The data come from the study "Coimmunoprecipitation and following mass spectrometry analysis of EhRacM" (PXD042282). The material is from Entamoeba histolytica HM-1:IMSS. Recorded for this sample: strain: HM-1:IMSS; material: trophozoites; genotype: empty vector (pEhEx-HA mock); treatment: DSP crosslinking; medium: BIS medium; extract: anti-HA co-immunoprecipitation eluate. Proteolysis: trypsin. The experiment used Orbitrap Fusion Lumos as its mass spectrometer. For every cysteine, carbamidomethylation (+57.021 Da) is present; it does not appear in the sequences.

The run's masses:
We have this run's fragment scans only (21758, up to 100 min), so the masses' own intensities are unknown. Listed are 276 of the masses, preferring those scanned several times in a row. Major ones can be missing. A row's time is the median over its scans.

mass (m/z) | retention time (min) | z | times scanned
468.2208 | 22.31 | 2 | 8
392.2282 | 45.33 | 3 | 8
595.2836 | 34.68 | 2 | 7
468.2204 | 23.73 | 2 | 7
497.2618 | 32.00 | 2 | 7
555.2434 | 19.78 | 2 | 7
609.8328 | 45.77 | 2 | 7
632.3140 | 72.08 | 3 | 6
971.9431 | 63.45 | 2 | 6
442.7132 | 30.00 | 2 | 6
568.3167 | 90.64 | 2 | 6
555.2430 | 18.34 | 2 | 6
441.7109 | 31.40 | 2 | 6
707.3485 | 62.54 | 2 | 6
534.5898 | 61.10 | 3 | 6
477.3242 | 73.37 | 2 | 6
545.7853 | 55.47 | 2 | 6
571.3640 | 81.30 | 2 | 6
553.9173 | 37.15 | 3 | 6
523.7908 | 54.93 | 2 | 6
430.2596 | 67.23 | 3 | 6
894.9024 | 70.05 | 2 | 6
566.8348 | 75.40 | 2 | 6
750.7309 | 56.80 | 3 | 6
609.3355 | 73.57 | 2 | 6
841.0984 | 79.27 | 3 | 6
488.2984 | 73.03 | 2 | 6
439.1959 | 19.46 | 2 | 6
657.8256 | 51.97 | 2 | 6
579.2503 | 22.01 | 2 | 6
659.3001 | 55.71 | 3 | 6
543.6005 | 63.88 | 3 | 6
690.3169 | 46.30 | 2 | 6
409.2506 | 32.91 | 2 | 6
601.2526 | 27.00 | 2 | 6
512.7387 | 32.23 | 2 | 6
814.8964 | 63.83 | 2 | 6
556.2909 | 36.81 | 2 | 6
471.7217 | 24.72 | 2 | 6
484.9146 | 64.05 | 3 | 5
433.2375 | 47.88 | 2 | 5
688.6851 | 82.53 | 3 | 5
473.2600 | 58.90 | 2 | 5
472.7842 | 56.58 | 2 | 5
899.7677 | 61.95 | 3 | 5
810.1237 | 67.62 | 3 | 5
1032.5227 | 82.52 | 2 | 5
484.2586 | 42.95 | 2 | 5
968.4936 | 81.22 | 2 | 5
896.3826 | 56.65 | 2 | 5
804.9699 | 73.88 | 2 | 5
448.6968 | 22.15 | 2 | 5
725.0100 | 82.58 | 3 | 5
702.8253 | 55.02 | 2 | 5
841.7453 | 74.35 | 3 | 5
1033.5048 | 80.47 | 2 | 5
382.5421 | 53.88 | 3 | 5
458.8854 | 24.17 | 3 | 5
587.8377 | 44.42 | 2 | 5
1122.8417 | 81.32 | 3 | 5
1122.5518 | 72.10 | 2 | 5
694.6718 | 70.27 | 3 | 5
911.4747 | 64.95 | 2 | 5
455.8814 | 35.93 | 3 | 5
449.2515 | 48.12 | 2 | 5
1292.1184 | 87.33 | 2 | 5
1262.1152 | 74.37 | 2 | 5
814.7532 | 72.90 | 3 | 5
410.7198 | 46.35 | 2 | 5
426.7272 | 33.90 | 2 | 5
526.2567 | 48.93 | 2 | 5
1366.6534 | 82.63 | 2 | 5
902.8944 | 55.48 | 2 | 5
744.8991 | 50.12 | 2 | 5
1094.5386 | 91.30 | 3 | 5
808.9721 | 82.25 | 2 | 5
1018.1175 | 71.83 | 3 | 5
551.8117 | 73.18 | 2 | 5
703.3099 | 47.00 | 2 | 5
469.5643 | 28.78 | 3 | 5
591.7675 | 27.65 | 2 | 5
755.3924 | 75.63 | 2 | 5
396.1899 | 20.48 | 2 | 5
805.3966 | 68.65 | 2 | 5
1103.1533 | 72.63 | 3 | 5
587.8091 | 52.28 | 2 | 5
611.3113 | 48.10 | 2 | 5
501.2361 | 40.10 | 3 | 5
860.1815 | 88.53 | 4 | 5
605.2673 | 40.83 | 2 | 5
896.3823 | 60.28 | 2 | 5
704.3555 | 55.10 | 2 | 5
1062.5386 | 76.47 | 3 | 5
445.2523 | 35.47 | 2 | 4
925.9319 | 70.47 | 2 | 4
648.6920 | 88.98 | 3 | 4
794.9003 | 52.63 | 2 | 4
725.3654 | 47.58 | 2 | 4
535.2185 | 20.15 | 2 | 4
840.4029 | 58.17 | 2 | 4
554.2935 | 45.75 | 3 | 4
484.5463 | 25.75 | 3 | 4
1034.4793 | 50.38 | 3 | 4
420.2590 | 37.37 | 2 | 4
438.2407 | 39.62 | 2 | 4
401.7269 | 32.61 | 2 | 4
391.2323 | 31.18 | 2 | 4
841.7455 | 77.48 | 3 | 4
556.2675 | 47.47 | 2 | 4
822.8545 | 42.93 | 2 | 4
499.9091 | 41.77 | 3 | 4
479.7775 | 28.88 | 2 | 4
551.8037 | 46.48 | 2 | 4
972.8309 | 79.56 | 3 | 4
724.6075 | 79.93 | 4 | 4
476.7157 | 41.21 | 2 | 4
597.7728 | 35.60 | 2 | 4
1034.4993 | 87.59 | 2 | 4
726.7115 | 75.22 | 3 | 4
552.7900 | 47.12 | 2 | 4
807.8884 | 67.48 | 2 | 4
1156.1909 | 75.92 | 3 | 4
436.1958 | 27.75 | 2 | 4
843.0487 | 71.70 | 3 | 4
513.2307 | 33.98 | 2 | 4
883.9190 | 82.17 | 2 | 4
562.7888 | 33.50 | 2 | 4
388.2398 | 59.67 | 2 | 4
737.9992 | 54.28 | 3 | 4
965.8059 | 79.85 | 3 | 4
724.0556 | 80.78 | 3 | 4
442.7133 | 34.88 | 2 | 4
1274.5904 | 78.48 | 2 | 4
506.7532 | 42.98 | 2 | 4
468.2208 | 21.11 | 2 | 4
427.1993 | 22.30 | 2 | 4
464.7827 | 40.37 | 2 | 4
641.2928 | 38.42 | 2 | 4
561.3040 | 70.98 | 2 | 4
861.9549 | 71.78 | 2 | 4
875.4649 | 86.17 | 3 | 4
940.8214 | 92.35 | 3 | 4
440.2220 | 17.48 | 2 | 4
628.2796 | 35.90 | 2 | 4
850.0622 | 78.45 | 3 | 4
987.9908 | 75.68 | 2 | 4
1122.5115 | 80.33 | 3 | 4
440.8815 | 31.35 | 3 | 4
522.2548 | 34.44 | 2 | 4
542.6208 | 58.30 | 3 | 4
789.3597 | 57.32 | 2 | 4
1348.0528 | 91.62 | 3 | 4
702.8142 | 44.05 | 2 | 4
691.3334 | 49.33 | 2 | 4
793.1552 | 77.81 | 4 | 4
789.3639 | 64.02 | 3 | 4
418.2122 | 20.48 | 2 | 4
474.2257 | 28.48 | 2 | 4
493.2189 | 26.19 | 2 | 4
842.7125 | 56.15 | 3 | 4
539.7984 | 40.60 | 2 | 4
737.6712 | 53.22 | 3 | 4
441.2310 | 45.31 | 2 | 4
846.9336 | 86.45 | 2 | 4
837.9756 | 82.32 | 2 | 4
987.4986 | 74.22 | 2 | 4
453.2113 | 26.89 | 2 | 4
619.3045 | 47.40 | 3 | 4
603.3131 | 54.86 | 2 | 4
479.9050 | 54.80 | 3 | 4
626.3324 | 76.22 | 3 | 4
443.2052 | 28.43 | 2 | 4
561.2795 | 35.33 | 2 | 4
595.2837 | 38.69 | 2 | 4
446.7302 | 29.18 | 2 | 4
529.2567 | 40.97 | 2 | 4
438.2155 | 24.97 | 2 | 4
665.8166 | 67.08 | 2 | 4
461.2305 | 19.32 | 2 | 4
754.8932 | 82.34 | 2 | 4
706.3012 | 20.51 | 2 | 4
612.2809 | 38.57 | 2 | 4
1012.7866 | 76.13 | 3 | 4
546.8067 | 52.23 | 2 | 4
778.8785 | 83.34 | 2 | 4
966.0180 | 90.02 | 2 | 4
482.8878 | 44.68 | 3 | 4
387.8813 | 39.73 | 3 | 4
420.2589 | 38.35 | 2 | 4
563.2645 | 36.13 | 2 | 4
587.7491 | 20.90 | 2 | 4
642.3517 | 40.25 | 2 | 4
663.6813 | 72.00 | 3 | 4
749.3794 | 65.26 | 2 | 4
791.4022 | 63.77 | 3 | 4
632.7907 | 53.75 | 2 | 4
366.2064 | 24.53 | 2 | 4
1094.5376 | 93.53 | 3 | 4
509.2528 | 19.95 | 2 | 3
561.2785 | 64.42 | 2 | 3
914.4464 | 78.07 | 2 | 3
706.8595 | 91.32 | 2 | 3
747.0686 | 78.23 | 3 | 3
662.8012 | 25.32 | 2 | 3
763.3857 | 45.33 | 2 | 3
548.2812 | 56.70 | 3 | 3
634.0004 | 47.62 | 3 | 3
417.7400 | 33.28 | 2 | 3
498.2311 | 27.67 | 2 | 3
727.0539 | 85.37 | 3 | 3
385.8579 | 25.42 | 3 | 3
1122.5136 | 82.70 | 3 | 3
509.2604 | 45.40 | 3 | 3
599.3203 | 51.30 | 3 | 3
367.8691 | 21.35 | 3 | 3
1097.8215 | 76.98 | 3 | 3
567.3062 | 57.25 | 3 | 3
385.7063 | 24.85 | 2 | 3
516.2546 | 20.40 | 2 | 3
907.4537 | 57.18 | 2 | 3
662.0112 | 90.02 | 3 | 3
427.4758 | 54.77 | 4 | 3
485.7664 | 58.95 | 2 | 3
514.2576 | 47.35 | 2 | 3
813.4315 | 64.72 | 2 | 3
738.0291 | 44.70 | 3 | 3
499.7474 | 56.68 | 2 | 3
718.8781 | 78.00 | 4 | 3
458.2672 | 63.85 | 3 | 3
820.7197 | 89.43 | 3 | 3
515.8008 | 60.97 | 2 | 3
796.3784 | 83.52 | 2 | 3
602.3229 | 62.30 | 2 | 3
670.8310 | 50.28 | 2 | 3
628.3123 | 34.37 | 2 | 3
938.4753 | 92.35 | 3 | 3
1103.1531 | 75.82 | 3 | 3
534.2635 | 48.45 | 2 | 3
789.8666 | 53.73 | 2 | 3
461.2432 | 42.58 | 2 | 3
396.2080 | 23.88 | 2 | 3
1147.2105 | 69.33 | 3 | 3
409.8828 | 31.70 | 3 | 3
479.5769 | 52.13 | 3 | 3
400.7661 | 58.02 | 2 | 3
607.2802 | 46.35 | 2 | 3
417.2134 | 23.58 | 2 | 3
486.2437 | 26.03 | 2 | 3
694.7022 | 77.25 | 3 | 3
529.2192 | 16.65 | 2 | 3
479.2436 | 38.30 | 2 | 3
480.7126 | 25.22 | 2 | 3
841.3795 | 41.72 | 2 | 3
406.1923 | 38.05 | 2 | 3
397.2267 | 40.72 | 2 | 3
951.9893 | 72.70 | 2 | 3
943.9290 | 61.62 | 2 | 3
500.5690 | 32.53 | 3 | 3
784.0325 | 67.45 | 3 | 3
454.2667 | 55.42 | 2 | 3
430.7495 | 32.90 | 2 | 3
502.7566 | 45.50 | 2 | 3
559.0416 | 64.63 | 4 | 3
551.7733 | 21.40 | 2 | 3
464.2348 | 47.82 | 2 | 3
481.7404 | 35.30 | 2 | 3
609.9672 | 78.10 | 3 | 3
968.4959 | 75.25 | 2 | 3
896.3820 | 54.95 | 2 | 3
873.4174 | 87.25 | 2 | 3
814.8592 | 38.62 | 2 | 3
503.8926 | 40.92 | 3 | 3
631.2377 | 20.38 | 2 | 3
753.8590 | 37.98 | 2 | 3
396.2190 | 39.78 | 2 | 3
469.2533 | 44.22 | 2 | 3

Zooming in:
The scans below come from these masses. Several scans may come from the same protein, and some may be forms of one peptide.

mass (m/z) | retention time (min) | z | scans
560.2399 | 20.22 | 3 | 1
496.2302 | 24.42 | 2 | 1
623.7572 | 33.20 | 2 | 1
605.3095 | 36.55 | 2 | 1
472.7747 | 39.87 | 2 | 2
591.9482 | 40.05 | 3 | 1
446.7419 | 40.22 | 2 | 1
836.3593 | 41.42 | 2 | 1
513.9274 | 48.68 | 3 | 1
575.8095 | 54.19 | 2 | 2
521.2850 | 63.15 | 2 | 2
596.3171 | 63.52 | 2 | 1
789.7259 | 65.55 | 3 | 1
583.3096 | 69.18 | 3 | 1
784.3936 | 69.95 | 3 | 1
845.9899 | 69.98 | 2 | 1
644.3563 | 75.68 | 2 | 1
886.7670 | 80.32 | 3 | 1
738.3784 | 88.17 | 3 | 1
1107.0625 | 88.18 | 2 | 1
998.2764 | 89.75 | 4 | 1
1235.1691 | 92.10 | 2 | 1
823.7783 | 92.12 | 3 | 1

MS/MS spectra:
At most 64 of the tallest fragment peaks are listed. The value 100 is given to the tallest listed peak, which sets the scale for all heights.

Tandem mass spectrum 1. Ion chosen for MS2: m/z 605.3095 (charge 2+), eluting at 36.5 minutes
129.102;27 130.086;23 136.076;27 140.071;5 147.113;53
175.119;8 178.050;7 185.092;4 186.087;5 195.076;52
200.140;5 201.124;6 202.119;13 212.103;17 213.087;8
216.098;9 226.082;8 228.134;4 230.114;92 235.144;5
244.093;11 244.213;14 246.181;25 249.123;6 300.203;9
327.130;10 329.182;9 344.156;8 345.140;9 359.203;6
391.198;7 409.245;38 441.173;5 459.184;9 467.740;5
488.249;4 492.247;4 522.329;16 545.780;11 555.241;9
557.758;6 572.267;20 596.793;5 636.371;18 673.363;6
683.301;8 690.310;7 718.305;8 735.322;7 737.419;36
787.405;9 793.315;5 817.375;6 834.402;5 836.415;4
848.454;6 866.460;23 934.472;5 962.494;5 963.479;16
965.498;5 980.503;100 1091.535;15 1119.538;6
Peak assignments: 147.11 [y1]; 246.18 [y2]; 409.25 [y3]; 522.33 [y4]; 636.37 [y5]; 737.42 [y6]; 866.46 [y7]; 980.50 [y8]; 230.11 [b2]; 344.16 [b3]; 129.10 [y1-H2O]; 130.09 [y1-NH3]; 848.45 [y7-H2O]; 962.49 [y8-H2O]; 963.48 [y8-NH3]; 1091.54 [y9-NH3]; 545.78 [y9-H2O++]; 212.10 [b2-H2O]; 213.09 [b2-NH3]; 327.13 [b3-NH3]; 202.12 [a2]; 596.79 [prec-NH3++]; 200.14 [internal NL-CO]; 216.10 [internal TN]; 226.08 [internal NE-H2O]; 228.13 [internal NL]; 244.09 [internal NE]; 329.18 [internal TNL]; 345.14 [internal NET]; 391.20 [internal NLY]; 459.18 [internal NETN]; 492.25 [internal TNLY]; 136.08 [imm. Y]
Plausible peptides: {"TQNETNLYVK": 0.99}
Source protein: Polyadenylate-binding protein, putative (EHI_198750, C4LWS1)

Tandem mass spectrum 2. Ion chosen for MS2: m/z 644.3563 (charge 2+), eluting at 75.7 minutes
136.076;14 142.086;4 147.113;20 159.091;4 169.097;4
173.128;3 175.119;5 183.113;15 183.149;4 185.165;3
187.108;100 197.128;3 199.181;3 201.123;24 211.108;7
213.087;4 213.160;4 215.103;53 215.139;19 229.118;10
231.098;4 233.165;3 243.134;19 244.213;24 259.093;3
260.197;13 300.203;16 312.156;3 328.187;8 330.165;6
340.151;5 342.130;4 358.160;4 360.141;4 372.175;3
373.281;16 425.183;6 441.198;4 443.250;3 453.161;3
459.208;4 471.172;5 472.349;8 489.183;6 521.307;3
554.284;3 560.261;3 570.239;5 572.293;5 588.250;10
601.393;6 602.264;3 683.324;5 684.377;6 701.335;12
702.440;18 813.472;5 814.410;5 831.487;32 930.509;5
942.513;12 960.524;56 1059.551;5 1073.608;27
Peak assignments: 147.11 [y1]; 260.20 [y2]; 373.28 [y3]; 472.35 [y4]; 601.39 [y5]; 702.44 [y6]; 831.49 [y7]; 960.52 [y8]; 1073.61 [y9]; 215.10 [b2]; 328.19 [b3]; 813.47 [y7-H2O]; 942.51 [y8-H2O]; 187.11 [a2]; 185.17 [internal VI-CO]; 201.12 [internal EV-CO]; 211.11 [internal EV-H2O]; 213.09 [internal ET-H2O]; 213.16 [internal VI]; 215.14 [internal IE-CO]; 229.12 [internal EV]; 231.10 [internal ET]; 243.13 [internal IE]; 259.09 [internal EE]; 312.16 [internal TEV-H2O]; 330.17 [internal TEV]; 342.13 [internal EET-H2O]; 360.14 [internal EET]; 372.18 [internal IEE]; 443.25 [internal TEVL]; 459.21 [internal ETEV]; 489.18 [internal EETE]
Plausible peptides: {"DVIEETEVLLK": 0.99}
Source protein: Phosphopantothenoylcysteine decarboxylase/phosphopantothenate--cysteine ligase, putative (EHI_164490, C4M1T0)

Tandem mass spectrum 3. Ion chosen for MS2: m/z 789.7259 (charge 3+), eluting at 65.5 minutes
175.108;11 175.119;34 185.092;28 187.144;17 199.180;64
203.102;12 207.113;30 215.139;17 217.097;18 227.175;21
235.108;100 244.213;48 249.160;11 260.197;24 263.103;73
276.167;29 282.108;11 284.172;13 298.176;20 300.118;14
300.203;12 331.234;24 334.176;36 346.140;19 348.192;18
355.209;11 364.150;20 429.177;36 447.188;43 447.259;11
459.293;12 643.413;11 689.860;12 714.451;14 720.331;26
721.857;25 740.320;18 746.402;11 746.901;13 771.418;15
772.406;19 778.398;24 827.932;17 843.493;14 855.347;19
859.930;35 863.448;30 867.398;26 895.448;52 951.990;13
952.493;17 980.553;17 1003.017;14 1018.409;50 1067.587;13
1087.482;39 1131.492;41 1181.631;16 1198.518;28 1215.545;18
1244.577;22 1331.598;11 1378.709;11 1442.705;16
Peak assignments: 260.20 [y2]; 331.23 [y3]; 459.29 [y4]; 643.41 [y6]; 714.45 [y7]; 843.49 [y8]; 980.55 [y9]; 1067.59 [y10]; 1181.63 [y11]; 1442.71 [y13]; 721.86 [y13++]; 778.40 [y14++]; 859.93 [y15++]; 895.45 [y16++]; 951.99 [y17++]; 263.10 [b2]; 364.15 [b3]; 1378.71 [y13-CH4SO]; 689.86 [y13-CH4SO++]; 746.40 [y14-CH4SO++]; 827.93 [y15-CH4SO++]; 863.45 [y16-CH4SO++]; 346.14 [b3-H2O]; 447.19 [b4-H2O]; 235.11 [a2]; 348.19 [internal IAY]; 746.90 [y14-CH4SO++ isotope]; 952.49 [y17++ isotope]
Plausible peptides: {"FDTTIAYINM[+15.9949]NSHEAALQAIK": 0.99}
Source protein: Polyadenylate-binding protein, putative (EHI_198750, C4LWS1)
Likely co-fragmented peptide: IIGQNTDM[+15.9949]YVQGYFSYDAHK (3+, m/z 789.36): 227.18 [b2]; 284.17 [y2]; 355.21 [y3]; 720.33 [y6]; 867.40 [y7]; 1087.48 [y9]; 1215.55 [y10]

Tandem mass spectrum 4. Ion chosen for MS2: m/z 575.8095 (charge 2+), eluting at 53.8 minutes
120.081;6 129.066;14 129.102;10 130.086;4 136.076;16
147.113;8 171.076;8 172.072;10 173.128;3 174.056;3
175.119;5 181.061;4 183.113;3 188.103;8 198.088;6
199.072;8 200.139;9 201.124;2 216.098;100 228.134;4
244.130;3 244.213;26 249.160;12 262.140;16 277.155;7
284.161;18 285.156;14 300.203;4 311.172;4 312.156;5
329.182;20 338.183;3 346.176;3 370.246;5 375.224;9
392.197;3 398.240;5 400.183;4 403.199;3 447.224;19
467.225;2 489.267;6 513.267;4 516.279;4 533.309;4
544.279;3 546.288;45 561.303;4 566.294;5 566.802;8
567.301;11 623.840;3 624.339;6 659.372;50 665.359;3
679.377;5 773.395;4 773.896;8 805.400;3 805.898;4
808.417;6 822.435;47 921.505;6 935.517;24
Peak assignments: 147.11 [y1]; 262.14 [y2]; 375.22 [y3]; 489.27 [y4]; 546.29 [y5]; 659.37 [y6]; 822.44 [y7]; 935.52 [y8]; 216.10 [b2]; 329.18 [b3]; 129.10 [y1-H2O]; 130.09 [y1-NH3]; 244.13 [y2-H2O]; 516.28 [y9-H2O++]; 198.09 [b2-H2O]; 199.07 [b2-NH3]; 311.17 [b3-H2O]; 312.16 [b3-NH3]; 188.10 [a2]; 566.80 [prec-H2O++]; 567.30 [prec-NH3++]; 172.07 [internal GN]; 200.14 [internal NL-CO]; 228.13 [internal NL]; 249.16 [internal LY-CO]; 277.16 [internal LY]; 285.16 [internal IGN]; 398.24 [internal IGNI]; 400.18 [internal GNID]; 136.08 [imm. Y]
Plausible peptides: {"TNLYIGNIDK": 0.99}
Source protein: Polyadenylate-binding protein, putative (EHI_198750, C4LWS1)

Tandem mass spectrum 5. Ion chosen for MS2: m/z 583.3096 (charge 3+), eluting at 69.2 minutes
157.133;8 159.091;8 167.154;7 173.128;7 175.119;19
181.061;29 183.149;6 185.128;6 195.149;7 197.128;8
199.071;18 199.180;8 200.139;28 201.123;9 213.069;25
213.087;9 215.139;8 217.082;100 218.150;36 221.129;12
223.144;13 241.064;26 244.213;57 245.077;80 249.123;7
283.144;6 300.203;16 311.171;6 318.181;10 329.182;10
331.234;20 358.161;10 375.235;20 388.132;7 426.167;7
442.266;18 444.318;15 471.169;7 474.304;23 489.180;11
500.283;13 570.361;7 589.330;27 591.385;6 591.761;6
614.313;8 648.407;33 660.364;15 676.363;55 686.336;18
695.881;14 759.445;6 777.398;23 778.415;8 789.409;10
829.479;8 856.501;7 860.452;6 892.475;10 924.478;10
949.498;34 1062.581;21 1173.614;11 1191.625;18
Peak assignments: 218.15 [y2]; 331.23 [y3]; 444.32 [y4]; 591.39 [y5]; 648.41 [y6]; 892.48 [y8]; 949.50 [y9]; 1062.58 [y10]; 1191.63 [y11]; 660.36 [y12++]; 695.88 [y13++]; 245.08 [b2]; 358.16 [b3]; 686.34 [b6]; 200.14 [y2-H2O]; 201.12 [y2-NH3]; 759.45 [y7-H2O]; 1173.61 [y11-H2O]; 217.08 [a2]; 157.13 [internal IA-CO]; 185.13 [internal IA]; 311.17 [internal AKE-H2O]; 318.18 [internal GFL]; 329.18 [internal AKE]; 442.27 [internal EIAK]
Plausible peptides: {"DEIAKEIGDEGFLIAK": 0.99}
Source protein: Polyadenylate-binding protein, putative (EHI_198750, C4LWS1)

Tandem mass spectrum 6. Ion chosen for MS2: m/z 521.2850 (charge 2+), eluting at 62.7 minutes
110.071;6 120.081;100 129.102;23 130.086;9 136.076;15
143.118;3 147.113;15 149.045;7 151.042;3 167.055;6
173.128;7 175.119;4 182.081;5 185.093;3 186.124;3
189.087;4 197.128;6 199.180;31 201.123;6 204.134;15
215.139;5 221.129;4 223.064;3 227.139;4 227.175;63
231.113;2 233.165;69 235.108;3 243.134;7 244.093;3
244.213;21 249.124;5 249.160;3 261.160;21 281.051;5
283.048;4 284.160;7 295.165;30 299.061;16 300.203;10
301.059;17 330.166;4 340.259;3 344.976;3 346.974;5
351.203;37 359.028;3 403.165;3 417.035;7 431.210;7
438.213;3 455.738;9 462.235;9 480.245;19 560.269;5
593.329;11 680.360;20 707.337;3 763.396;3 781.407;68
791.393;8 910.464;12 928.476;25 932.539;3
Peak assignments: 147.11 [y1]; 204.13 [y2]; 351.20 [y3]; 480.25 [y4]; 593.33 [y5]; 680.36 [y6]; 781.41 [y7]; 928.48 [y8]; 261.16 [b2]; 129.10 [y1-H2O]; 130.09 [y1-NH3]; 186.12 [y2-H2O]; 462.24 [y4-H2O]; 763.40 [y7-H2O]; 910.46 [y8-H2O]; 455.74 [y8-H2O++]; 233.17 [a2]; 173.13 [internal SI-CO]; 189.09 [internal TS]; 201.12 [internal SI]; 215.14 [internal IE-CO]; 221.13 [internal FT-CO]; 231.11 [internal FT-H2O]; 243.13 [internal IE]; 249.12 [internal FT]; 330.17 [internal SIE]; 431.21 [internal TSIE]; 120.08 [imm. F]
Plausible peptides: {"IFTSIEFGK": 0.99}
Source protein: Cysteine-rich surface protein (EHI_058920, C4MAD9)

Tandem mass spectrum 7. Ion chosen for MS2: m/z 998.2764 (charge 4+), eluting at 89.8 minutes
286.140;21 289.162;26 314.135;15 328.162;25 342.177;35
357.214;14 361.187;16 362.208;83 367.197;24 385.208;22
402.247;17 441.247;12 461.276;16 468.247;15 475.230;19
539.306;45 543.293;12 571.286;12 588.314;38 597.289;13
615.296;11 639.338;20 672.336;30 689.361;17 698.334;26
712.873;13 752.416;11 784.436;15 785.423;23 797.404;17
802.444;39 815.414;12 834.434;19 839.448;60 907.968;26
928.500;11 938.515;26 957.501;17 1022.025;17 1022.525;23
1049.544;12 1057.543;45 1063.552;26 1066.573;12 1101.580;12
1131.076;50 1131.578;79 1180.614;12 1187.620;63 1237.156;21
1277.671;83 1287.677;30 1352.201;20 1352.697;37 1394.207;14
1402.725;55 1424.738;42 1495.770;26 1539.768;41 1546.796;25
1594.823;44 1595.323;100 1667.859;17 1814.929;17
Peak assignments: 289.16 [y2]; 402.25 [y3]; 539.31 [y4]; 752.42 [y6]; 839.45 [y7]; 938.52 [y8]; 1066.57 [y9]; 1180.61 [y10]; 1277.67 [y11]; 639.34 [y11++]; 1424.74 [y12]; 712.87 [y12++]; 1539.77 [y13]; 1667.86 [y14]; 834.43 [y14++]; 1814.93 [y15]; 907.97 [y15++]; 957.50 [y16++]; 1022.03 [y17++]; 1057.54 [y18++]; 1131.08 [y19++]; 1187.62 [y20++]; 1237.16 [y21++]; 1352.20 [y23++]; 1402.73 [y24++]; 1495.77 [y26++]; 1594.82 [y28++]; 1063.55 [y28+++]; 362.21 [b3]; 461.28 [b4]; 689.36 [b6]; 802.44 [b7]; 1049.54 [y9-NH3]; 1394.21 [y24-NH3++]; 672.34 [b6-NH3]; 784.44 [b7-H2O]; 785.42 [b7-NH3]; 286.14 [internal PTS]; 328.16 [internal VNN]; 342.18 [internal NNL]; 361.19 [internal FVN]; 385.21 [internal PTSV]; 441.25 [internal VNNL]; 475.23 [internal FVNN]; 615.30 [internal PTSVTE]; 1022.53 [y17++ isotope]; 1131.58 [y19++ isotope]; 1352.70 [y23++ isotope]; 1595.32 [y28++ isotope]
Plausible peptides: {"TIFVNNLPTSVTETVLFAEVFKDFPNQVSNVHINR": 0.99}
Source protein: Polyadenylate-binding protein, putative (EHI_198750, C4LWS1)

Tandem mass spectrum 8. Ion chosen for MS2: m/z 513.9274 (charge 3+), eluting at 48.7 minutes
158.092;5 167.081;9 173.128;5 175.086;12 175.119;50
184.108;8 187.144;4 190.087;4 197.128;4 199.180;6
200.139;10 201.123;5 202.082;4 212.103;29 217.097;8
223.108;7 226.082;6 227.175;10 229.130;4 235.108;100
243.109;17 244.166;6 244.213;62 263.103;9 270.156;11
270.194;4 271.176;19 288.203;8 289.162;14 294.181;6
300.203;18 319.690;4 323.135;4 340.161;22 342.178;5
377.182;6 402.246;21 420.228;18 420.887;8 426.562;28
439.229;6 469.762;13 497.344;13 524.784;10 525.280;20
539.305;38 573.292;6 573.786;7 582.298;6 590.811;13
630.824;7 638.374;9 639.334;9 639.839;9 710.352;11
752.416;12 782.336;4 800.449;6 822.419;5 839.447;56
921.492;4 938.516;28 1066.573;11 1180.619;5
Against scan 7, this peptide measures about 2450.32 Da lighter. The peaks in common include that scan's y3, y4, y6, y7, y8, y9, y10 and y11++.
Peak assignments: 175.12 [y1]; 289.16 [y2]; 402.25 [y3]; 539.31 [y4]; 270.16 [y4++]; 638.37 [y5]; 319.69 [y5++]; 752.42 [y6]; 839.45 [y7]; 420.23 [y7++]; 938.52 [y8]; 469.76 [y8++]; 1066.57 [y9]; 1180.62 [y10]; 590.81 [y10++]; 639.33 [y11++]; 426.56 [y11+++]; 263.10 [b2]; 158.09 [y1-NH3]; 822.42 [y7-NH3]; 921.49 [y8-NH3]; 524.78 [y9-H2O++]; 525.28 [y9-NH3++]; 582.30 [y10-NH3++]; 630.82 [y11-NH3++]; 235.11 [a2]; 184.11 [internal PN-CO]; 202.08 [internal SN]; 212.10 [internal PN]; 243.11 [internal NQ]; 340.16 [internal PNQ]; 342.18 [internal NQV]; 439.23 [internal PNQV]; 639.84 [y11++ isotope]
Plausible peptides: {"DFPNQVSNVHINR": 0.99}
Source protein: Polyadenylate-binding protein, putative (EHI_198750, C4LWS1)

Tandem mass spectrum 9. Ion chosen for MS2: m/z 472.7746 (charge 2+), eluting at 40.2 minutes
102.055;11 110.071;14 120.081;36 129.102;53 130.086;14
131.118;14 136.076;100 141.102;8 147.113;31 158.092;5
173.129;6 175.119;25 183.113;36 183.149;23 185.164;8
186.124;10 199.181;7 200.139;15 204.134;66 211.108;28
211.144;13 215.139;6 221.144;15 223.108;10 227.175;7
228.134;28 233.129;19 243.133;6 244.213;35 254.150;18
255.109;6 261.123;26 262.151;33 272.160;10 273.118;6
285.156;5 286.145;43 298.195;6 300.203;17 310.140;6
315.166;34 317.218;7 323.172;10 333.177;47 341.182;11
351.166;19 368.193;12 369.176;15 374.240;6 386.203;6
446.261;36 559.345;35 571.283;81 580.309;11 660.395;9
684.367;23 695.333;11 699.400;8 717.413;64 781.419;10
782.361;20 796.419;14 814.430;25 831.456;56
Peak assignments: 147.11 [y1]; 204.13 [y2]; 333.18 [y3]; 446.26 [y4]; 559.35 [y5]; 660.40 [y6]; 717.41 [y7]; 831.46 [y8]; 228.13 [b2]; 285.16 [b3]; 386.20 [b4]; 129.10 [y1-H2O]; 130.09 [y1-NH3]; 186.12 [y2-H2O]; 315.17 [y3-H2O]; 699.40 [y7-H2O]; 814.43 [y8-NH3]; 211.11 [b2-NH3]; 368.19 [b4-H2O]; 369.18 [b4-NH3]; 200.14 [a2]; 254.15 [internal GTL-H2O]; 255.11 [internal NGT-H2O]; 272.16 [internal GTL]; 273.12 [internal NGT]; 102.06 [imm. E]
Plausible peptides: {"LNGTLIEGK": 0.99}
Source protein: Polyadenylate-binding protein, putative (EHI_198750, C4LWS1)

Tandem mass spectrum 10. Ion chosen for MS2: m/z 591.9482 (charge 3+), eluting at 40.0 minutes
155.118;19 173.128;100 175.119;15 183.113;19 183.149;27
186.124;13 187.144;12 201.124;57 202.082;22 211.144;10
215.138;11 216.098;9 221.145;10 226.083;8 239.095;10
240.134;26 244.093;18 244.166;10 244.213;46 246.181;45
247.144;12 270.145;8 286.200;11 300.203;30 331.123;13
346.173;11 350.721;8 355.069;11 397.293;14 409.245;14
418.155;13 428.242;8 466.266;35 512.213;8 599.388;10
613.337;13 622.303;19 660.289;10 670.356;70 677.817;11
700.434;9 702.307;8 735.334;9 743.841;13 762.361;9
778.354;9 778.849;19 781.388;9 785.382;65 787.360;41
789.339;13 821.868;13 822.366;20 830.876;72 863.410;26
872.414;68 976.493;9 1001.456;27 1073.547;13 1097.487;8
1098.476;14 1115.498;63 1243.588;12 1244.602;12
Peak assignments: 246.18 [y2]; 409.25 [y3]; 466.27 [y4]; 613.34 [y5]; 670.36 [y6]; 785.38 [y7]; 872.41 [y8]; 1001.46 [y9]; 1115.50 [y10]; 1243.59 [y11]; 622.30 [y11++]; 743.84 [y13++]; 787.36 [y14++]; 830.88 [y15++]; 201.12 [b2]; 1097.49 [y10-H2O]; 1098.48 [y10-NH3]; 677.82 [y12-H2O++]; 735.33 [y13-NH3++]; 778.35 [y14-H2O++]; 778.85 [y14-NH3++]; 821.87 [y15-H2O++]; 822.37 [y15-NH3++]; 183.11 [b2-H2O]; 270.15 [b3-H2O]; 173.13 [a2]; 202.08 [internal SN]; 216.10 [internal NE-CO]; 226.08 [internal NE-H2O]; 244.09 [internal NE]; 331.12 [internal SNE]; 418.16 [internal SSNE]; 1244.60 [y11 isotope]
Plausible peptides: {"LSSNEKNESN[+0.9840]GFGYVK": 0.99}
Source protein: Polyadenylate-binding protein, putative (EHI_198750, C4LWS1)

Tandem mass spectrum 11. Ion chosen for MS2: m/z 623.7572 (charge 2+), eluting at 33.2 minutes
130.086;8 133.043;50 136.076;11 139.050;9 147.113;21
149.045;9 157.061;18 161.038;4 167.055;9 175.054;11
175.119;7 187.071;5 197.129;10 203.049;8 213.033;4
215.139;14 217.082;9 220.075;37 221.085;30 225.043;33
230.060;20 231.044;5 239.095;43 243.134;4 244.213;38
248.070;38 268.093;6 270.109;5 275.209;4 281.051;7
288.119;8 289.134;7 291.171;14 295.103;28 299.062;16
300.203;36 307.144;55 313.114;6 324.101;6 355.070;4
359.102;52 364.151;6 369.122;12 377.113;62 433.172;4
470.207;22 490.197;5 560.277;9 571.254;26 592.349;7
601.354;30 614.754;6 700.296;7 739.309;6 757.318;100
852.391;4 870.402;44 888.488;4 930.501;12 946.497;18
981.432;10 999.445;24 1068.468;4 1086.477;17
Peak assignments: 147.11 [y1]; 307.14 [y2]; 470.21 [y3]; 571.25 [y4]; 700.30 [y5]; 757.32 [y6]; 870.40 [y7]; 999.45 [y8]; 1086.48 [y9]; 248.07 [b2]; 377.11 [b3]; 490.20 [b4]; 130.09 [y1-NH3]; 289.13 [y2-H2O]; 739.31 [y6-H2O]; 852.39 [y7-H2O]; 981.43 [y8-H2O]; 1068.47 [y9-H2O]; 230.06 [b2-H2O]; 359.10 [b3-H2O]; 133.04 [a1]; 220.08 [a2]; 614.75 [prec-H2O++]; 187.07 [internal GE]; 215.14 [internal EI-CO]; 217.08 [internal SE]; 243.13 [internal EI]; 270.11 [internal GET-H2O]; 288.12 [internal GET]; 324.10 [internal YC]; 136.08 [imm. Y]
Plausible peptides: {"CSEIGETYCK": 0.99}
Source protein: Cysteine-rich surface protein (EHI_058920, C4MAD9)

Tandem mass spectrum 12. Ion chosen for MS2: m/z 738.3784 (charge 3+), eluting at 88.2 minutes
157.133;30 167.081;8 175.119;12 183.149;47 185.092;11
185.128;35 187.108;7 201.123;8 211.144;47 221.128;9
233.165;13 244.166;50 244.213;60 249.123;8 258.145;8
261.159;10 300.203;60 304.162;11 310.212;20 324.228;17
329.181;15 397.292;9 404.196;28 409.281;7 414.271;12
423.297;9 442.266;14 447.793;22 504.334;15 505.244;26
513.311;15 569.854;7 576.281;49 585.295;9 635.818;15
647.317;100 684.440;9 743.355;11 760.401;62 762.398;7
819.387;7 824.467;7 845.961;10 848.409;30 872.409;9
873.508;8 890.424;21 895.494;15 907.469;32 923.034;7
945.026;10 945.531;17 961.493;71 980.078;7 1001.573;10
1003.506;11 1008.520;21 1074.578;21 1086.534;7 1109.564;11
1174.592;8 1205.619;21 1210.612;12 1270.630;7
Peak assignments: 244.17 [y2]; 404.20 [y3]; 505.24 [y4]; 576.28 [y5]; 647.32 [y6]; 760.40 [y7]; 907.47 [y8]; 1008.52 [y9]; 1109.56 [y10]; 1210.61 [y11]; 185.13 [b2]; 329.18 [b4]; 442.27 [b5]; 743.36 [b8]; 890.42 [b9]; 1003.51 [b10]; 872.41 [b9-H2O]; 157.13 [a2]; 414.27 [a5]; 221.13 [internal TF-CO]; 233.17 [internal FL-CO]; 249.12 [internal TF]; 258.15 [internal SGI]; 261.16 [internal FL]
Plausible peptides: {"LASGIADDFLTTTFLAATCPK": 0.99}
Source protein: Phosphopantothenoylcysteine decarboxylase/phosphopantothenate--cysteine ligase, putative (EHI_164490, C4M1T0)

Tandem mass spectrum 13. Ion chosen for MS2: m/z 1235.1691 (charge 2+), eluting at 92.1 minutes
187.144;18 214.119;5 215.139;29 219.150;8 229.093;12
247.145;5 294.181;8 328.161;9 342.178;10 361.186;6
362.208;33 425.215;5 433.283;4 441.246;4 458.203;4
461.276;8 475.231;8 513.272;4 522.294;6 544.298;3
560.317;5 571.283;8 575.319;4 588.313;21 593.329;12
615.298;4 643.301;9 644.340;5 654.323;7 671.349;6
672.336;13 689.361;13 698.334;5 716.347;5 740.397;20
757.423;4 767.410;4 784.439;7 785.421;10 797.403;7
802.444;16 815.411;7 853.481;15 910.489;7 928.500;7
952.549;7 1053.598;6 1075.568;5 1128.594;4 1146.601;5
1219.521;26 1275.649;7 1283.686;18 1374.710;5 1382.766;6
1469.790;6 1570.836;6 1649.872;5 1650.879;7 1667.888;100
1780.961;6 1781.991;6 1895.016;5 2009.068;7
Compared with scan 7, the neutral mass is about 1520.75 Da lighter. The peaks in common include scan 7's b3, b4, b6 and b7. Shifted by that mass: that scan's y15 to 294.18 (y2 here).
Peak assignments: 294.18 [y2]; 522.29 [y4]; 593.33 [y5]; 740.40 [y6]; 853.48 [y7]; 952.55 [y8]; 1053.60 [y9]; 1283.69 [y11]; 1382.77 [y12]; 1469.79 [y13]; 1570.84 [y14]; 1667.89 [y15]; 1780.96 [y16]; 1895.02 [y17]; 2009.07 [y18]; 215.14 [b2]; 362.21 [b3]; 461.28 [b4]; 575.32 [b5]; 689.36 [b6]; 802.44 [b7]; 1649.87 [y15-H2O]; 671.35 [b6-H2O]; 672.34 [b6-NH3]; 784.44 [b7-H2O]; 785.42 [b7-NH3]; 187.14 [a2]; 433.28 [a4]; 214.12 [internal VN]; 219.15 [internal FV-CO]; 229.09 [internal NN]; 247.15 [internal FV]; 328.16 [internal VNN]; 342.18 [internal NNL]; 361.19 [internal FVN]; 441.25 [internal VNNL]; 475.23 [internal FVNN]; 615.30 [internal PTSVTE]; 1650.88 [y15-H2O isotope]
Plausible peptides: {"TIFVNNLPTSVTETVLFAEVFK": 0.99}
Source protein: Polyadenylate-binding protein, putative (EHI_198750, C4LWS1)

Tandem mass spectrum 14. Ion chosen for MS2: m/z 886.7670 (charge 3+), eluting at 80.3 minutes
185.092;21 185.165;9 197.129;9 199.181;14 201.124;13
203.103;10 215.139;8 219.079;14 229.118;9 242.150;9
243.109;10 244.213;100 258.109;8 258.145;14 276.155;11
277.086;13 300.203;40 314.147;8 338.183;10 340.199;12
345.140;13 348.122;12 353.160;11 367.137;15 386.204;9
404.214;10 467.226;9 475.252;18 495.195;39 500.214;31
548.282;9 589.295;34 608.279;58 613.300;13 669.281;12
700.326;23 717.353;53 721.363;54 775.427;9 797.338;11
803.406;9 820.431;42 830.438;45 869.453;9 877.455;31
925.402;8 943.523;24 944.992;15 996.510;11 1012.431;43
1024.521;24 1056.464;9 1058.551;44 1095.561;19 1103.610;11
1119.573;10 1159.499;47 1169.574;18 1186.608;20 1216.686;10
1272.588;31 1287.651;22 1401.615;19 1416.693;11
Peak assignments: 276.16 [y2]; 404.21 [y3]; 475.25 [y4]; 589.30 [y5]; 717.35 [y6]; 830.44 [y7]; 943.52 [y8]; 1058.55 [y9]; 1186.61 [y10]; 1287.65 [y11]; 1416.69 [y12]; 367.14 [b3]; 495.20 [b4]; 608.28 [b5]; 721.36 [b6]; 820.43 [b7]; 877.46 [b8]; 1024.52 [b9]; 1095.56 [b10]; 548.28 [b10++]; 258.15 [y2-H2O]; 386.20 [y3-H2O]; 700.33 [y6-NH3]; 1169.57 [y10-NH3]; 803.41 [b7-NH3]; 201.12 [internal DL-CO]; 219.08 [internal AM[+15.9949]]; 229.12 [internal DL]; 242.15 [internal QI]; 243.11 [internal QN]; 258.11 [internal QE]; 277.09 [internal M[+15.9949]E]; 314.15 [internal QNA]; 345.14 [internal TQD]; 348.12 [internal AM[+15.9949]E]
Plausible peptides: {"NDHQIIVGFAM[+15.9949]ETQDLIQNAQEK": 0.99}
Source protein: Phosphopantothenoylcysteine decarboxylase/phosphopantothenate--cysteine ligase, putative (EHI_164490, C4M1T0)

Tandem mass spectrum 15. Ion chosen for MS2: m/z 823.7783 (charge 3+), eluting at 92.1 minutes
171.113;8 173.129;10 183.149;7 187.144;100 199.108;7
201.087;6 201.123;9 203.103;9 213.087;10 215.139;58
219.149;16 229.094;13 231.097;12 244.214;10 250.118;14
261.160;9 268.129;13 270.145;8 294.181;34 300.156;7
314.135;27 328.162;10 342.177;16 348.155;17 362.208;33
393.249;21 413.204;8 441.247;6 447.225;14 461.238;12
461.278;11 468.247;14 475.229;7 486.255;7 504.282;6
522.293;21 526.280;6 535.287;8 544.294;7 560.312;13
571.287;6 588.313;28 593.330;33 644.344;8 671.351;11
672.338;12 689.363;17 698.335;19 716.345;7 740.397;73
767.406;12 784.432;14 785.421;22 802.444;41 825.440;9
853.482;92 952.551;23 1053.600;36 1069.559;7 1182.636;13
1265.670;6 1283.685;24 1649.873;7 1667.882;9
The same neutral mass as scan 13, in a different charge state and at about the same time. Shared peaks include scan 13's y4, y5, y6, y7, y8, y9, y11 and y15.
Peak assignments: 294.18 [y2]; 393.25 [y3]; 522.29 [y4]; 593.33 [y5]; 740.40 [y6]; 853.48 [y7]; 952.55 [y8]; 1053.60 [y9]; 1182.64 [y10]; 1283.69 [y11]; 1667.88 [y15]; 215.14 [b2]; 362.21 [b3]; 461.28 [b4]; 689.36 [b6]; 802.44 [b7]; 504.28 [y4-H2O]; 1265.67 [y11-H2O]; 1649.87 [y15-H2O]; 825.44 [y15-H2O++]; 671.35 [b6-H2O]; 672.34 [b6-NH3]; 784.43 [b7-H2O]; 785.42 [b7-NH3]; 1069.56 [b10-H2O]; 187.14 [a2]; 171.11 [internal PT-CO]; 173.13 [internal VT-CO]; 199.11 [internal PT]; 201.09 [internal AE]; 201.12 [internal VT]; 203.10 [internal TE-CO]; 213.09 [internal TE-H2O]; 229.09 [internal NN]; 231.10 [internal TE]; 261.16 [internal IF]; 300.16 [internal AEV]; 328.16 [internal VNN]; 342.18 [internal NNL]; 348.16 [internal FAE]; 441.25 [internal VNNL]; 447.23 [internal FAEV]; 461.24 [internal LFAE]; 475.23 [internal FVNN]; 486.26 [internal PTSVT]
Plausible peptides: {"TIFVNNLPTSVTETVLFAEVFK": 0.99}
Source protein: Polyadenylate-binding protein, putative (EHI_198750, C4LWS1)

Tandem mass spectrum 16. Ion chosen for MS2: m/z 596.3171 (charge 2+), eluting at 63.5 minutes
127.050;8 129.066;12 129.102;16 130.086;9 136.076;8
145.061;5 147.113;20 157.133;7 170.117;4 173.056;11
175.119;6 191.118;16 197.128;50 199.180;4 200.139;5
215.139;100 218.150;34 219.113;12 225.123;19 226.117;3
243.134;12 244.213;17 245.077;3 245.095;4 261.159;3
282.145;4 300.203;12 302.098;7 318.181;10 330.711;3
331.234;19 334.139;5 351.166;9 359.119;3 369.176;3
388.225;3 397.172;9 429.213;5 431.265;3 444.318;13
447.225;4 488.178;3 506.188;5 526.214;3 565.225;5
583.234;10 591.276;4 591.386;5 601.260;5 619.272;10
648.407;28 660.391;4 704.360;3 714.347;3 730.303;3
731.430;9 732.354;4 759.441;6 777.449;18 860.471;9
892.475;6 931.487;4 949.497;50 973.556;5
Compared with scan 5, the neutral mass is about 556.29 Da lighter. Recurring here: that scan's y2, y3, y4, y5, y6, y8 and y9.
Peak assignments: 147.11 [y1]; 218.15 [y2]; 331.23 [y3]; 444.32 [y4]; 591.39 [y5]; 648.41 [y6]; 777.45 [y7]; 892.48 [y8]; 949.50 [y9]; 243.13 [b2]; 129.10 [y1-H2O]; 130.09 [y1-NH3]; 200.14 [y2-H2O]; 759.44 [y7-H2O]; 931.49 [y9-H2O]; 225.12 [b2-H2O]; 282.15 [b3-H2O]; 397.17 [b4-H2O]; 526.21 [b5-H2O]; 583.23 [b6-H2O]; 730.30 [b7-H2O]; 215.14 [a2]; 145.06 [internal GD-CO]; 173.06 [internal GD]; 245.08 [internal DE]; 261.16 [internal FL]; 302.10 [internal GDE]; 318.18 [internal GFL]; 334.14 [internal EGF]; 359.12 [internal GDEG]; 431.27 [internal GFLI]; 447.23 [internal EGFL]
Plausible peptides: {"EIGDEGFLIAK": 0.99}
Source protein: Polyadenylate-binding protein, putative (EHI_198750, C4LWS1)
Likely co-fragmented peptide: AFLEATAEVIK (2+, m/z 596.34): 219.11 [b2]; 660.39 [y6]; 704.36 [b7]; 731.43 [y7]; 860.47 [y8]; 973.56 [y9]

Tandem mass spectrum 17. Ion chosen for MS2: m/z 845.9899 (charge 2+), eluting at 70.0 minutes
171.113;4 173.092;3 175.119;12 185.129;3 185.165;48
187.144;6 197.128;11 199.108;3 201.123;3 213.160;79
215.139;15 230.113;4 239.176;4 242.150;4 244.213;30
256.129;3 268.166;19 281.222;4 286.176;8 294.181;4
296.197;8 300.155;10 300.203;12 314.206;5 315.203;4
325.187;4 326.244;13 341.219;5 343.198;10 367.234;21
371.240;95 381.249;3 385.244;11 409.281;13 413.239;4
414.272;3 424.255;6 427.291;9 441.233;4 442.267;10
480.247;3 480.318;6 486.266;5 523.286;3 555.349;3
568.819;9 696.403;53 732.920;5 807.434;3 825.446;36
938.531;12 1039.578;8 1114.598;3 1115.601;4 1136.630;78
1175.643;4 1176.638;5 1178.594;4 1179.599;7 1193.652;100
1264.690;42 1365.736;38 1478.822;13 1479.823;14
Peak assignments: 175.12 [y1]; 371.24 [y3]; 486.27 [y4]; 696.40 [y6]; 825.45 [y7]; 938.53 [y8]; 1039.58 [y9]; 1136.63 [y10]; 568.82 [y10++]; 1193.65 [y11]; 1264.69 [y12]; 1365.74 [y13]; 1478.82 [y14]; 213.16 [b2]; 326.24 [b3]; 427.29 [b4]; 555.35 [b6]; 807.43 [y7-H2O]; 1175.64 [y11-H2O]; 409.28 [b4-H2O]; 480.32 [b5-H2O]; 185.17 [a2]; 171.11 [internal PT-CO]; 173.09 [internal TA]; 187.14 [internal IT-CO]; 197.13 [internal PV]; 199.11 [internal PT]; 215.14 [internal IT]; 230.11 [internal TAG]; 256.13 [internal GPT]; 268.17 [internal ITA-H2O]; 286.18 [internal ITA]; 296.20 [internal VIT-H2O]; 314.21 [internal VIT]; 343.20 [internal ITAG]; 385.24 [internal VITA]; 441.23 [internal PTIE]; 1176.64 [y11-H2O isotope]; 1479.82 [y14 isotope]
Plausible peptides: {"IVITAGPTIEPIDPVR": 0.99}
Source protein: Phosphopantothenoylcysteine decarboxylase/phosphopantothenate--cysteine ligase, putative (EHI_164490, C4M1T0)

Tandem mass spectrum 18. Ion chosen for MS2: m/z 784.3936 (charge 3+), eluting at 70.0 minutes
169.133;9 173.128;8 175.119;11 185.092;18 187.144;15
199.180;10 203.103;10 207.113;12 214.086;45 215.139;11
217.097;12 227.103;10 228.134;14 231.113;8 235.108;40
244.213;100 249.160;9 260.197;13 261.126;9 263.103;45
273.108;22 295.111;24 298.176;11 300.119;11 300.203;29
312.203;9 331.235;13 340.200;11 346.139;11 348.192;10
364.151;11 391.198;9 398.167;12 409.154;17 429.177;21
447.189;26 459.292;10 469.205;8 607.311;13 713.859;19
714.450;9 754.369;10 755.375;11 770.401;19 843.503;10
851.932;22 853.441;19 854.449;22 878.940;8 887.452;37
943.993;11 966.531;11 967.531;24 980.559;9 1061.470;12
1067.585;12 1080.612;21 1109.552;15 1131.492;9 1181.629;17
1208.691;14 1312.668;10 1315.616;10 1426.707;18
Relative to scan 3, the neutral mass is about 16.00 Da lighter. The peaks in common include that scan's b3, y2, y3, y4, y7, y9, y10 and y11. Moved by the same mass, divided by the ion's charge: scan 3's y13 to 1426.71, y13++ to 713.86, y14++ to 770.40, y15++ to 851.93, y16++ to 887.45.
Peak assignments: 260.20 [y2]; 331.24 [y3]; 459.29 [y4]; 714.45 [y7]; 980.56 [y9]; 1067.59 [y10]; 1181.63 [y11]; 1312.67 [y12]; 1426.71 [y13]; 713.86 [y13++]; 770.40 [y14++]; 851.93 [y15++]; 887.45 [y16++]; 943.99 [y17++]; 263.10 [b2]; 364.15 [b3]; 878.94 [y16-NH3++]; 346.14 [b3-H2O]; 447.19 [b4-H2O]; 235.11 [a2]; 348.19 [internal IAY]; 391.20 [internal YIN]
Plausible peptides: {"FDTTIAYINMNSHEAALQAIK": 0.99}
Source protein: Polyadenylate-binding protein, putative (EHI_198750, C4LWS1)

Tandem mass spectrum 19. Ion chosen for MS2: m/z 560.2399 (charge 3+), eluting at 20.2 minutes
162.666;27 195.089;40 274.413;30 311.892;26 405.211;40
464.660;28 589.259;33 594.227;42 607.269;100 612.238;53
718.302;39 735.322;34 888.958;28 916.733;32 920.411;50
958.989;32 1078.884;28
Peak assignments: 405.21 [y4]; 607.27 [y6]; 735.32 [y7]; 920.41 [y9]; 195.09 [b2]; 612.24 [b6]; 589.26 [y6-H2O]; 718.30 [y7-NH3]; 594.23 [b6-H2O]
Plausible peptides: {"GHSENSFNAQSDGNSK": 0.90}
Source protein: Cysteine-rich surface protein (EHI_058920, C4MAD9)

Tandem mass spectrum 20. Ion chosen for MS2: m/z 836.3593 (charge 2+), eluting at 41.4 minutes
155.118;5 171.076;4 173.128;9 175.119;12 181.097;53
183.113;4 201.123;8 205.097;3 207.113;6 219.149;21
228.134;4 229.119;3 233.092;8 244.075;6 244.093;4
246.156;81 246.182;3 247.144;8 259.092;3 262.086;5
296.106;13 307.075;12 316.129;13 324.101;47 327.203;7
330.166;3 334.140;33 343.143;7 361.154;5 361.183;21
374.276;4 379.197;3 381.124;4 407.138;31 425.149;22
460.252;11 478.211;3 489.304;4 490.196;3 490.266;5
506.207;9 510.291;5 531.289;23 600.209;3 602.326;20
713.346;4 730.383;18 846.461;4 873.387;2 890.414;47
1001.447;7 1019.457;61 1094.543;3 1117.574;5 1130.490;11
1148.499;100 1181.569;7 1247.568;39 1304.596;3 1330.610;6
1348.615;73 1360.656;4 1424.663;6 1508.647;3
Peak assignments: 175.12 [y1]; 246.16 [y2]; 361.18 [y3]; 460.25 [y4]; 531.29 [y5]; 602.33 [y6]; 730.38 [y7]; 890.41 [y8]; 1019.46 [y9]; 1148.50 [y10]; 1247.57 [y11]; 1348.62 [y12]; 1508.65 [y13]; 324.10 [b2]; 425.15 [b3]; 873.39 [y8-NH3]; 1001.45 [y9-H2O]; 1130.49 [y10-H2O]; 1330.61 [y12-H2O]; 407.14 [b3-H2O]; 506.21 [b4-H2O]; 296.11 [a2]; 173.13 [internal TV-CO]; 183.11 [internal TV-H2O]; 201.12 [internal TV]; 229.12 [internal VE]; 244.08 [internal CT-H2O]; 259.09 [internal EE]; 262.09 [internal CT]; 330.17 [internal TVE]; 343.14 [internal CTV-H2O]; 361.15 [internal CTV]; 490.20 [internal CTVE]
Plausible peptides: {"YCTVEECQAAVDAR": 0.99}
Source protein: Polyadenylate-binding protein, putative (EHI_198750, C4LWS1)

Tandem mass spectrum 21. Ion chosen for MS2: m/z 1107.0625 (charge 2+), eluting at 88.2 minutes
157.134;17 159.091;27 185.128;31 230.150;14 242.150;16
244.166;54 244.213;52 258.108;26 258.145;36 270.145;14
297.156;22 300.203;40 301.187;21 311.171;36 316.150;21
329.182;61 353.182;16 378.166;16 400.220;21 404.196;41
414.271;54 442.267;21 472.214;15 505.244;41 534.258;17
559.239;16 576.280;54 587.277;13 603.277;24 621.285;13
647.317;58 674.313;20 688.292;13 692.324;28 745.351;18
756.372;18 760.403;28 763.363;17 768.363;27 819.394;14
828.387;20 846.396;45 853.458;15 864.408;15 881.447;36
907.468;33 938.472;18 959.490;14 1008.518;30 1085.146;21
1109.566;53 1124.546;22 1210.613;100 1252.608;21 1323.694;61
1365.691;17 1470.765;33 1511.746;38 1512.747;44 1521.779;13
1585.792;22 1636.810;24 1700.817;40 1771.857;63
Same neutral mass as scan 12, at another charge and at about the same time. Shared peaks include scan 12's y4, y5, y6, y7, y8, y9, y10 and y11.
Peak assignments: 244.17 [y2]; 404.20 [y3]; 505.24 [y4]; 576.28 [y5]; 647.32 [y6]; 760.40 [y7]; 907.47 [y8]; 1008.52 [y9]; 1109.57 [y10]; 1210.61 [y11]; 1323.69 [y12]; 1470.77 [y13]; 1585.79 [y14]; 1700.82 [y15]; 1771.86 [y16]; 185.13 [b2]; 329.18 [b4]; 442.27 [b5]; 311.17 [b4-H2O]; 157.13 [a2]; 301.19 [a4]; 414.27 [a5]; 242.15 [internal GIA]; 258.15 [internal SGI]
Plausible peptides: {"LASGIADDFLTTTFLAATCPK": 0.99}
Source protein: Phosphopantothenoylcysteine decarboxylase/phosphopantothenate--cysteine ligase, putative (EHI_164490, C4M1T0)

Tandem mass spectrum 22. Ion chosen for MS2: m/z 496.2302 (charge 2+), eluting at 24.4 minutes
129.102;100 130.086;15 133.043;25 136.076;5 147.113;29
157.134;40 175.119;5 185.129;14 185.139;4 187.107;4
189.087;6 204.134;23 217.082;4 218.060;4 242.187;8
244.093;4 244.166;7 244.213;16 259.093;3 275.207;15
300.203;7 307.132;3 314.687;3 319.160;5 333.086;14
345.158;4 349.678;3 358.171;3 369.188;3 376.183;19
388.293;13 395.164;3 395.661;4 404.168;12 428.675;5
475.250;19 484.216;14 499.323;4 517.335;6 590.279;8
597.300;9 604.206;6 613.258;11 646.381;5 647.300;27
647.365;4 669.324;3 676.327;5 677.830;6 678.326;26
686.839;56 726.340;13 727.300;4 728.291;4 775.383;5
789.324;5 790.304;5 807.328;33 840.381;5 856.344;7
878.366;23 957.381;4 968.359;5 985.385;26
Peak assignments: 147.11 [y1]; 204.13 [y2]; 319.16 [y3]; 376.18 [y4]; 475.25 [y5]; 590.28 [y6]; 647.30 [y7]; 807.33 [y8]; 404.17 [y8++]; 878.37 [y9]; 185.13 [b2]; 345.16 [b3]; 129.10 [y1-H2O]; 130.09 [y1-NH3]; 187.11 [y2-NH3]; 358.17 [y4-H2O]; 789.32 [y8-H2O]; 790.30 [y8-NH3]; 395.16 [y8-H2O++]; 395.66 [y8-NH3++]; 157.13 [a2]; 333.09 [internal CGD]; 133.04 [imm. C(cam)]
Plausible peptides: {"LACGDVGDGK": 0.99}
Source protein: Phosphopantothenoylcysteine decarboxylase/phosphopantothenate--cysteine ligase, putative (EHI_164490, C4M1T0)

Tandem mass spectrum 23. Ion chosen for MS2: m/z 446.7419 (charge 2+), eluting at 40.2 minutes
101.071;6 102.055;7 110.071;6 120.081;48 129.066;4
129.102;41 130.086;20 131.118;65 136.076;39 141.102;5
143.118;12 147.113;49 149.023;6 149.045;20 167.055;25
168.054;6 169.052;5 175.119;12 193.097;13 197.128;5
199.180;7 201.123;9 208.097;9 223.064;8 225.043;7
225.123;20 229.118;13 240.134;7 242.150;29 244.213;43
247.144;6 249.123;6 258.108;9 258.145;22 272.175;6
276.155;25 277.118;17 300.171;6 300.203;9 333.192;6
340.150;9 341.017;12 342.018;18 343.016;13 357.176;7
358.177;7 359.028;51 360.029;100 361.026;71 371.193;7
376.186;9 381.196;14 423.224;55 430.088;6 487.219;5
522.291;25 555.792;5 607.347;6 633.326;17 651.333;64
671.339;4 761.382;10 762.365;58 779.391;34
Peak assignments: 147.11 [y1]; 276.16 [y2]; 423.22 [y3]; 522.29 [y4]; 651.33 [y5]; 779.39 [y6]; 242.15 [b2]; 371.19 [b3]; 129.10 [y1-H2O]; 130.09 [y1-NH3]; 258.15 [y2-H2O]; 633.33 [y5-H2O]; 761.38 [y6-H2O]; 762.37 [y6-NH3]; 381.20 [y6-H2O++]; 225.12 [b2-NH3]; 357.18 [internal QEV]; 358.18 [internal EVF-H2O]; 376.19 [internal EVF]; 101.07 [imm. Q]; 102.06 [imm. E]; 120.08 [imm. F]
Plausible peptides: {"LQEVFEK": 0.99}
Source protein: Polyadenylate-binding protein, putative (EHI_198750, C4LWS1)

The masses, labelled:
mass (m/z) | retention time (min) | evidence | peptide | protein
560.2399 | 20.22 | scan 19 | GHSENSFNAQSDGNSK | Cysteine-rich surface protein (C4MAD9)
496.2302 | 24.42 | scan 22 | LACGDVGDGK | Phosphopantothenoylcysteine decarboxylase/phosphopantothenate--cysteine ligase, putative (C4M1T0)
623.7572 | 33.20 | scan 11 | CSEIGETYCK | Cysteine-rich surface protein (C4MAD9)
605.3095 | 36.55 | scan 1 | TQNETNLYVK | Polyadenylate-binding protein, putative (C4LWS1)
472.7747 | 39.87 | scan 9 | LNGTLIEGK | Polyadenylate-binding protein, putative (C4LWS1)
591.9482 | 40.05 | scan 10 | LSSNEKNESN[+0.9840]GFGYVK | Polyadenylate-binding protein, putative (C4LWS1)
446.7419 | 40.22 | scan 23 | LQEVFEK | Polyadenylate-binding protein, putative (C4LWS1)
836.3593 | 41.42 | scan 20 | YCTVEECQAAVDAR | Polyadenylate-binding protein, putative (C4LWS1)
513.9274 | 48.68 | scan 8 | DFPNQVSNVHINR | Polyadenylate-binding protein, putative (C4LWS1)
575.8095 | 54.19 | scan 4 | TNLYIGNIDK | Polyadenylate-binding protein, putative (C4LWS1)
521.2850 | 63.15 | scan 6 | IFTSIEFGK | Cysteine-rich surface protein (C4MAD9)
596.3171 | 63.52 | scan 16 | EIGDEGFLIAK | Polyadenylate-binding protein, putative (C4LWS1)
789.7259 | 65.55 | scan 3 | FDTTIAYINM[+15.9949]NSHEAALQAIK | Polyadenylate-binding protein, putative (C4LWS1)
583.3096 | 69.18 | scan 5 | DEIAKEIGDEGFLIAK | Polyadenylate-binding protein, putative (C4LWS1)
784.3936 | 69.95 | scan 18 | FDTTIAYINMNSHEAALQAIK | Polyadenylate-binding protein, putative (C4LWS1)
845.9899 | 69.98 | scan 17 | IVITAGPTIEPIDPVR | Phosphopantothenoylcysteine decarboxylase/phosphopantothenate--cysteine ligase, putative (C4M1T0)
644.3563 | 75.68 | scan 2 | DVIEETEVLLK | Phosphopantothenoylcysteine decarboxylase/phosphopantothenate--cysteine ligase, putative (C4M1T0)
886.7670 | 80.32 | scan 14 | NDHQIIVGFAM[+15.9949]ETQDLIQNAQEK | Phosphopantothenoylcysteine decarboxylase/phosphopantothenate--cysteine ligase, putative (C4M1T0)
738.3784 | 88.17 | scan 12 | LASGIADDFLTTTFLAATCPK | Phosphopantothenoylcysteine decarboxylase/phosphopantothenate--cysteine ligase, putative (C4M1T0)
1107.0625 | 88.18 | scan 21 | LASGIADDFLTTTFLAATCPK | Phosphopantothenoylcysteine decarboxylase/phosphopantothenate--cysteine ligase, putative (C4M1T0)
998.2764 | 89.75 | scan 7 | TIFVNNLPTSVTETVLFAEVFKDFPNQVSNVHINR | Polyadenylate-binding protein, putative (C4LWS1)
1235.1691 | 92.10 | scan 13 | TIFVNNLPTSVTETVLFAEVFK | Polyadenylate-binding protein, putative (C4LWS1)
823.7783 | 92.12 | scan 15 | TIFVNNLPTSVTETVLFAEVFK | Polyadenylate-binding protein, putative (C4LWS1)

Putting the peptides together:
- Scans 1, 3, 4, 5, 7, 8, 9, 10, 13, 15, 16, 18, 20 and 23: 12 peptides of Polyadenylate-binding protein, putative (EHI_198750, C4LWS1). These scans cover residues 20-54, 58-78, 80-88, 103-112, 123-129, 138-183 and 193-202 of its 524 residues.
- Scans 2, 12, 14, 17, 21 and 22: 5 peptides of Phosphopantothenoylcysteine decarboxylase/phosphopantothenate--cysteine ligase, putative (EHI_164490, C4M1T0). These scans cover residues 97-117, 155-164, 190-205, 314-336 and 370-380 of its 397 residues.
- Scans 6, 11 and 19: 3 peptides of Cysteine-rich surface protein (EHI_058920, C4MAD9). These scans cover residues 32-40, 136-145 and 271-286 of its 316 residues.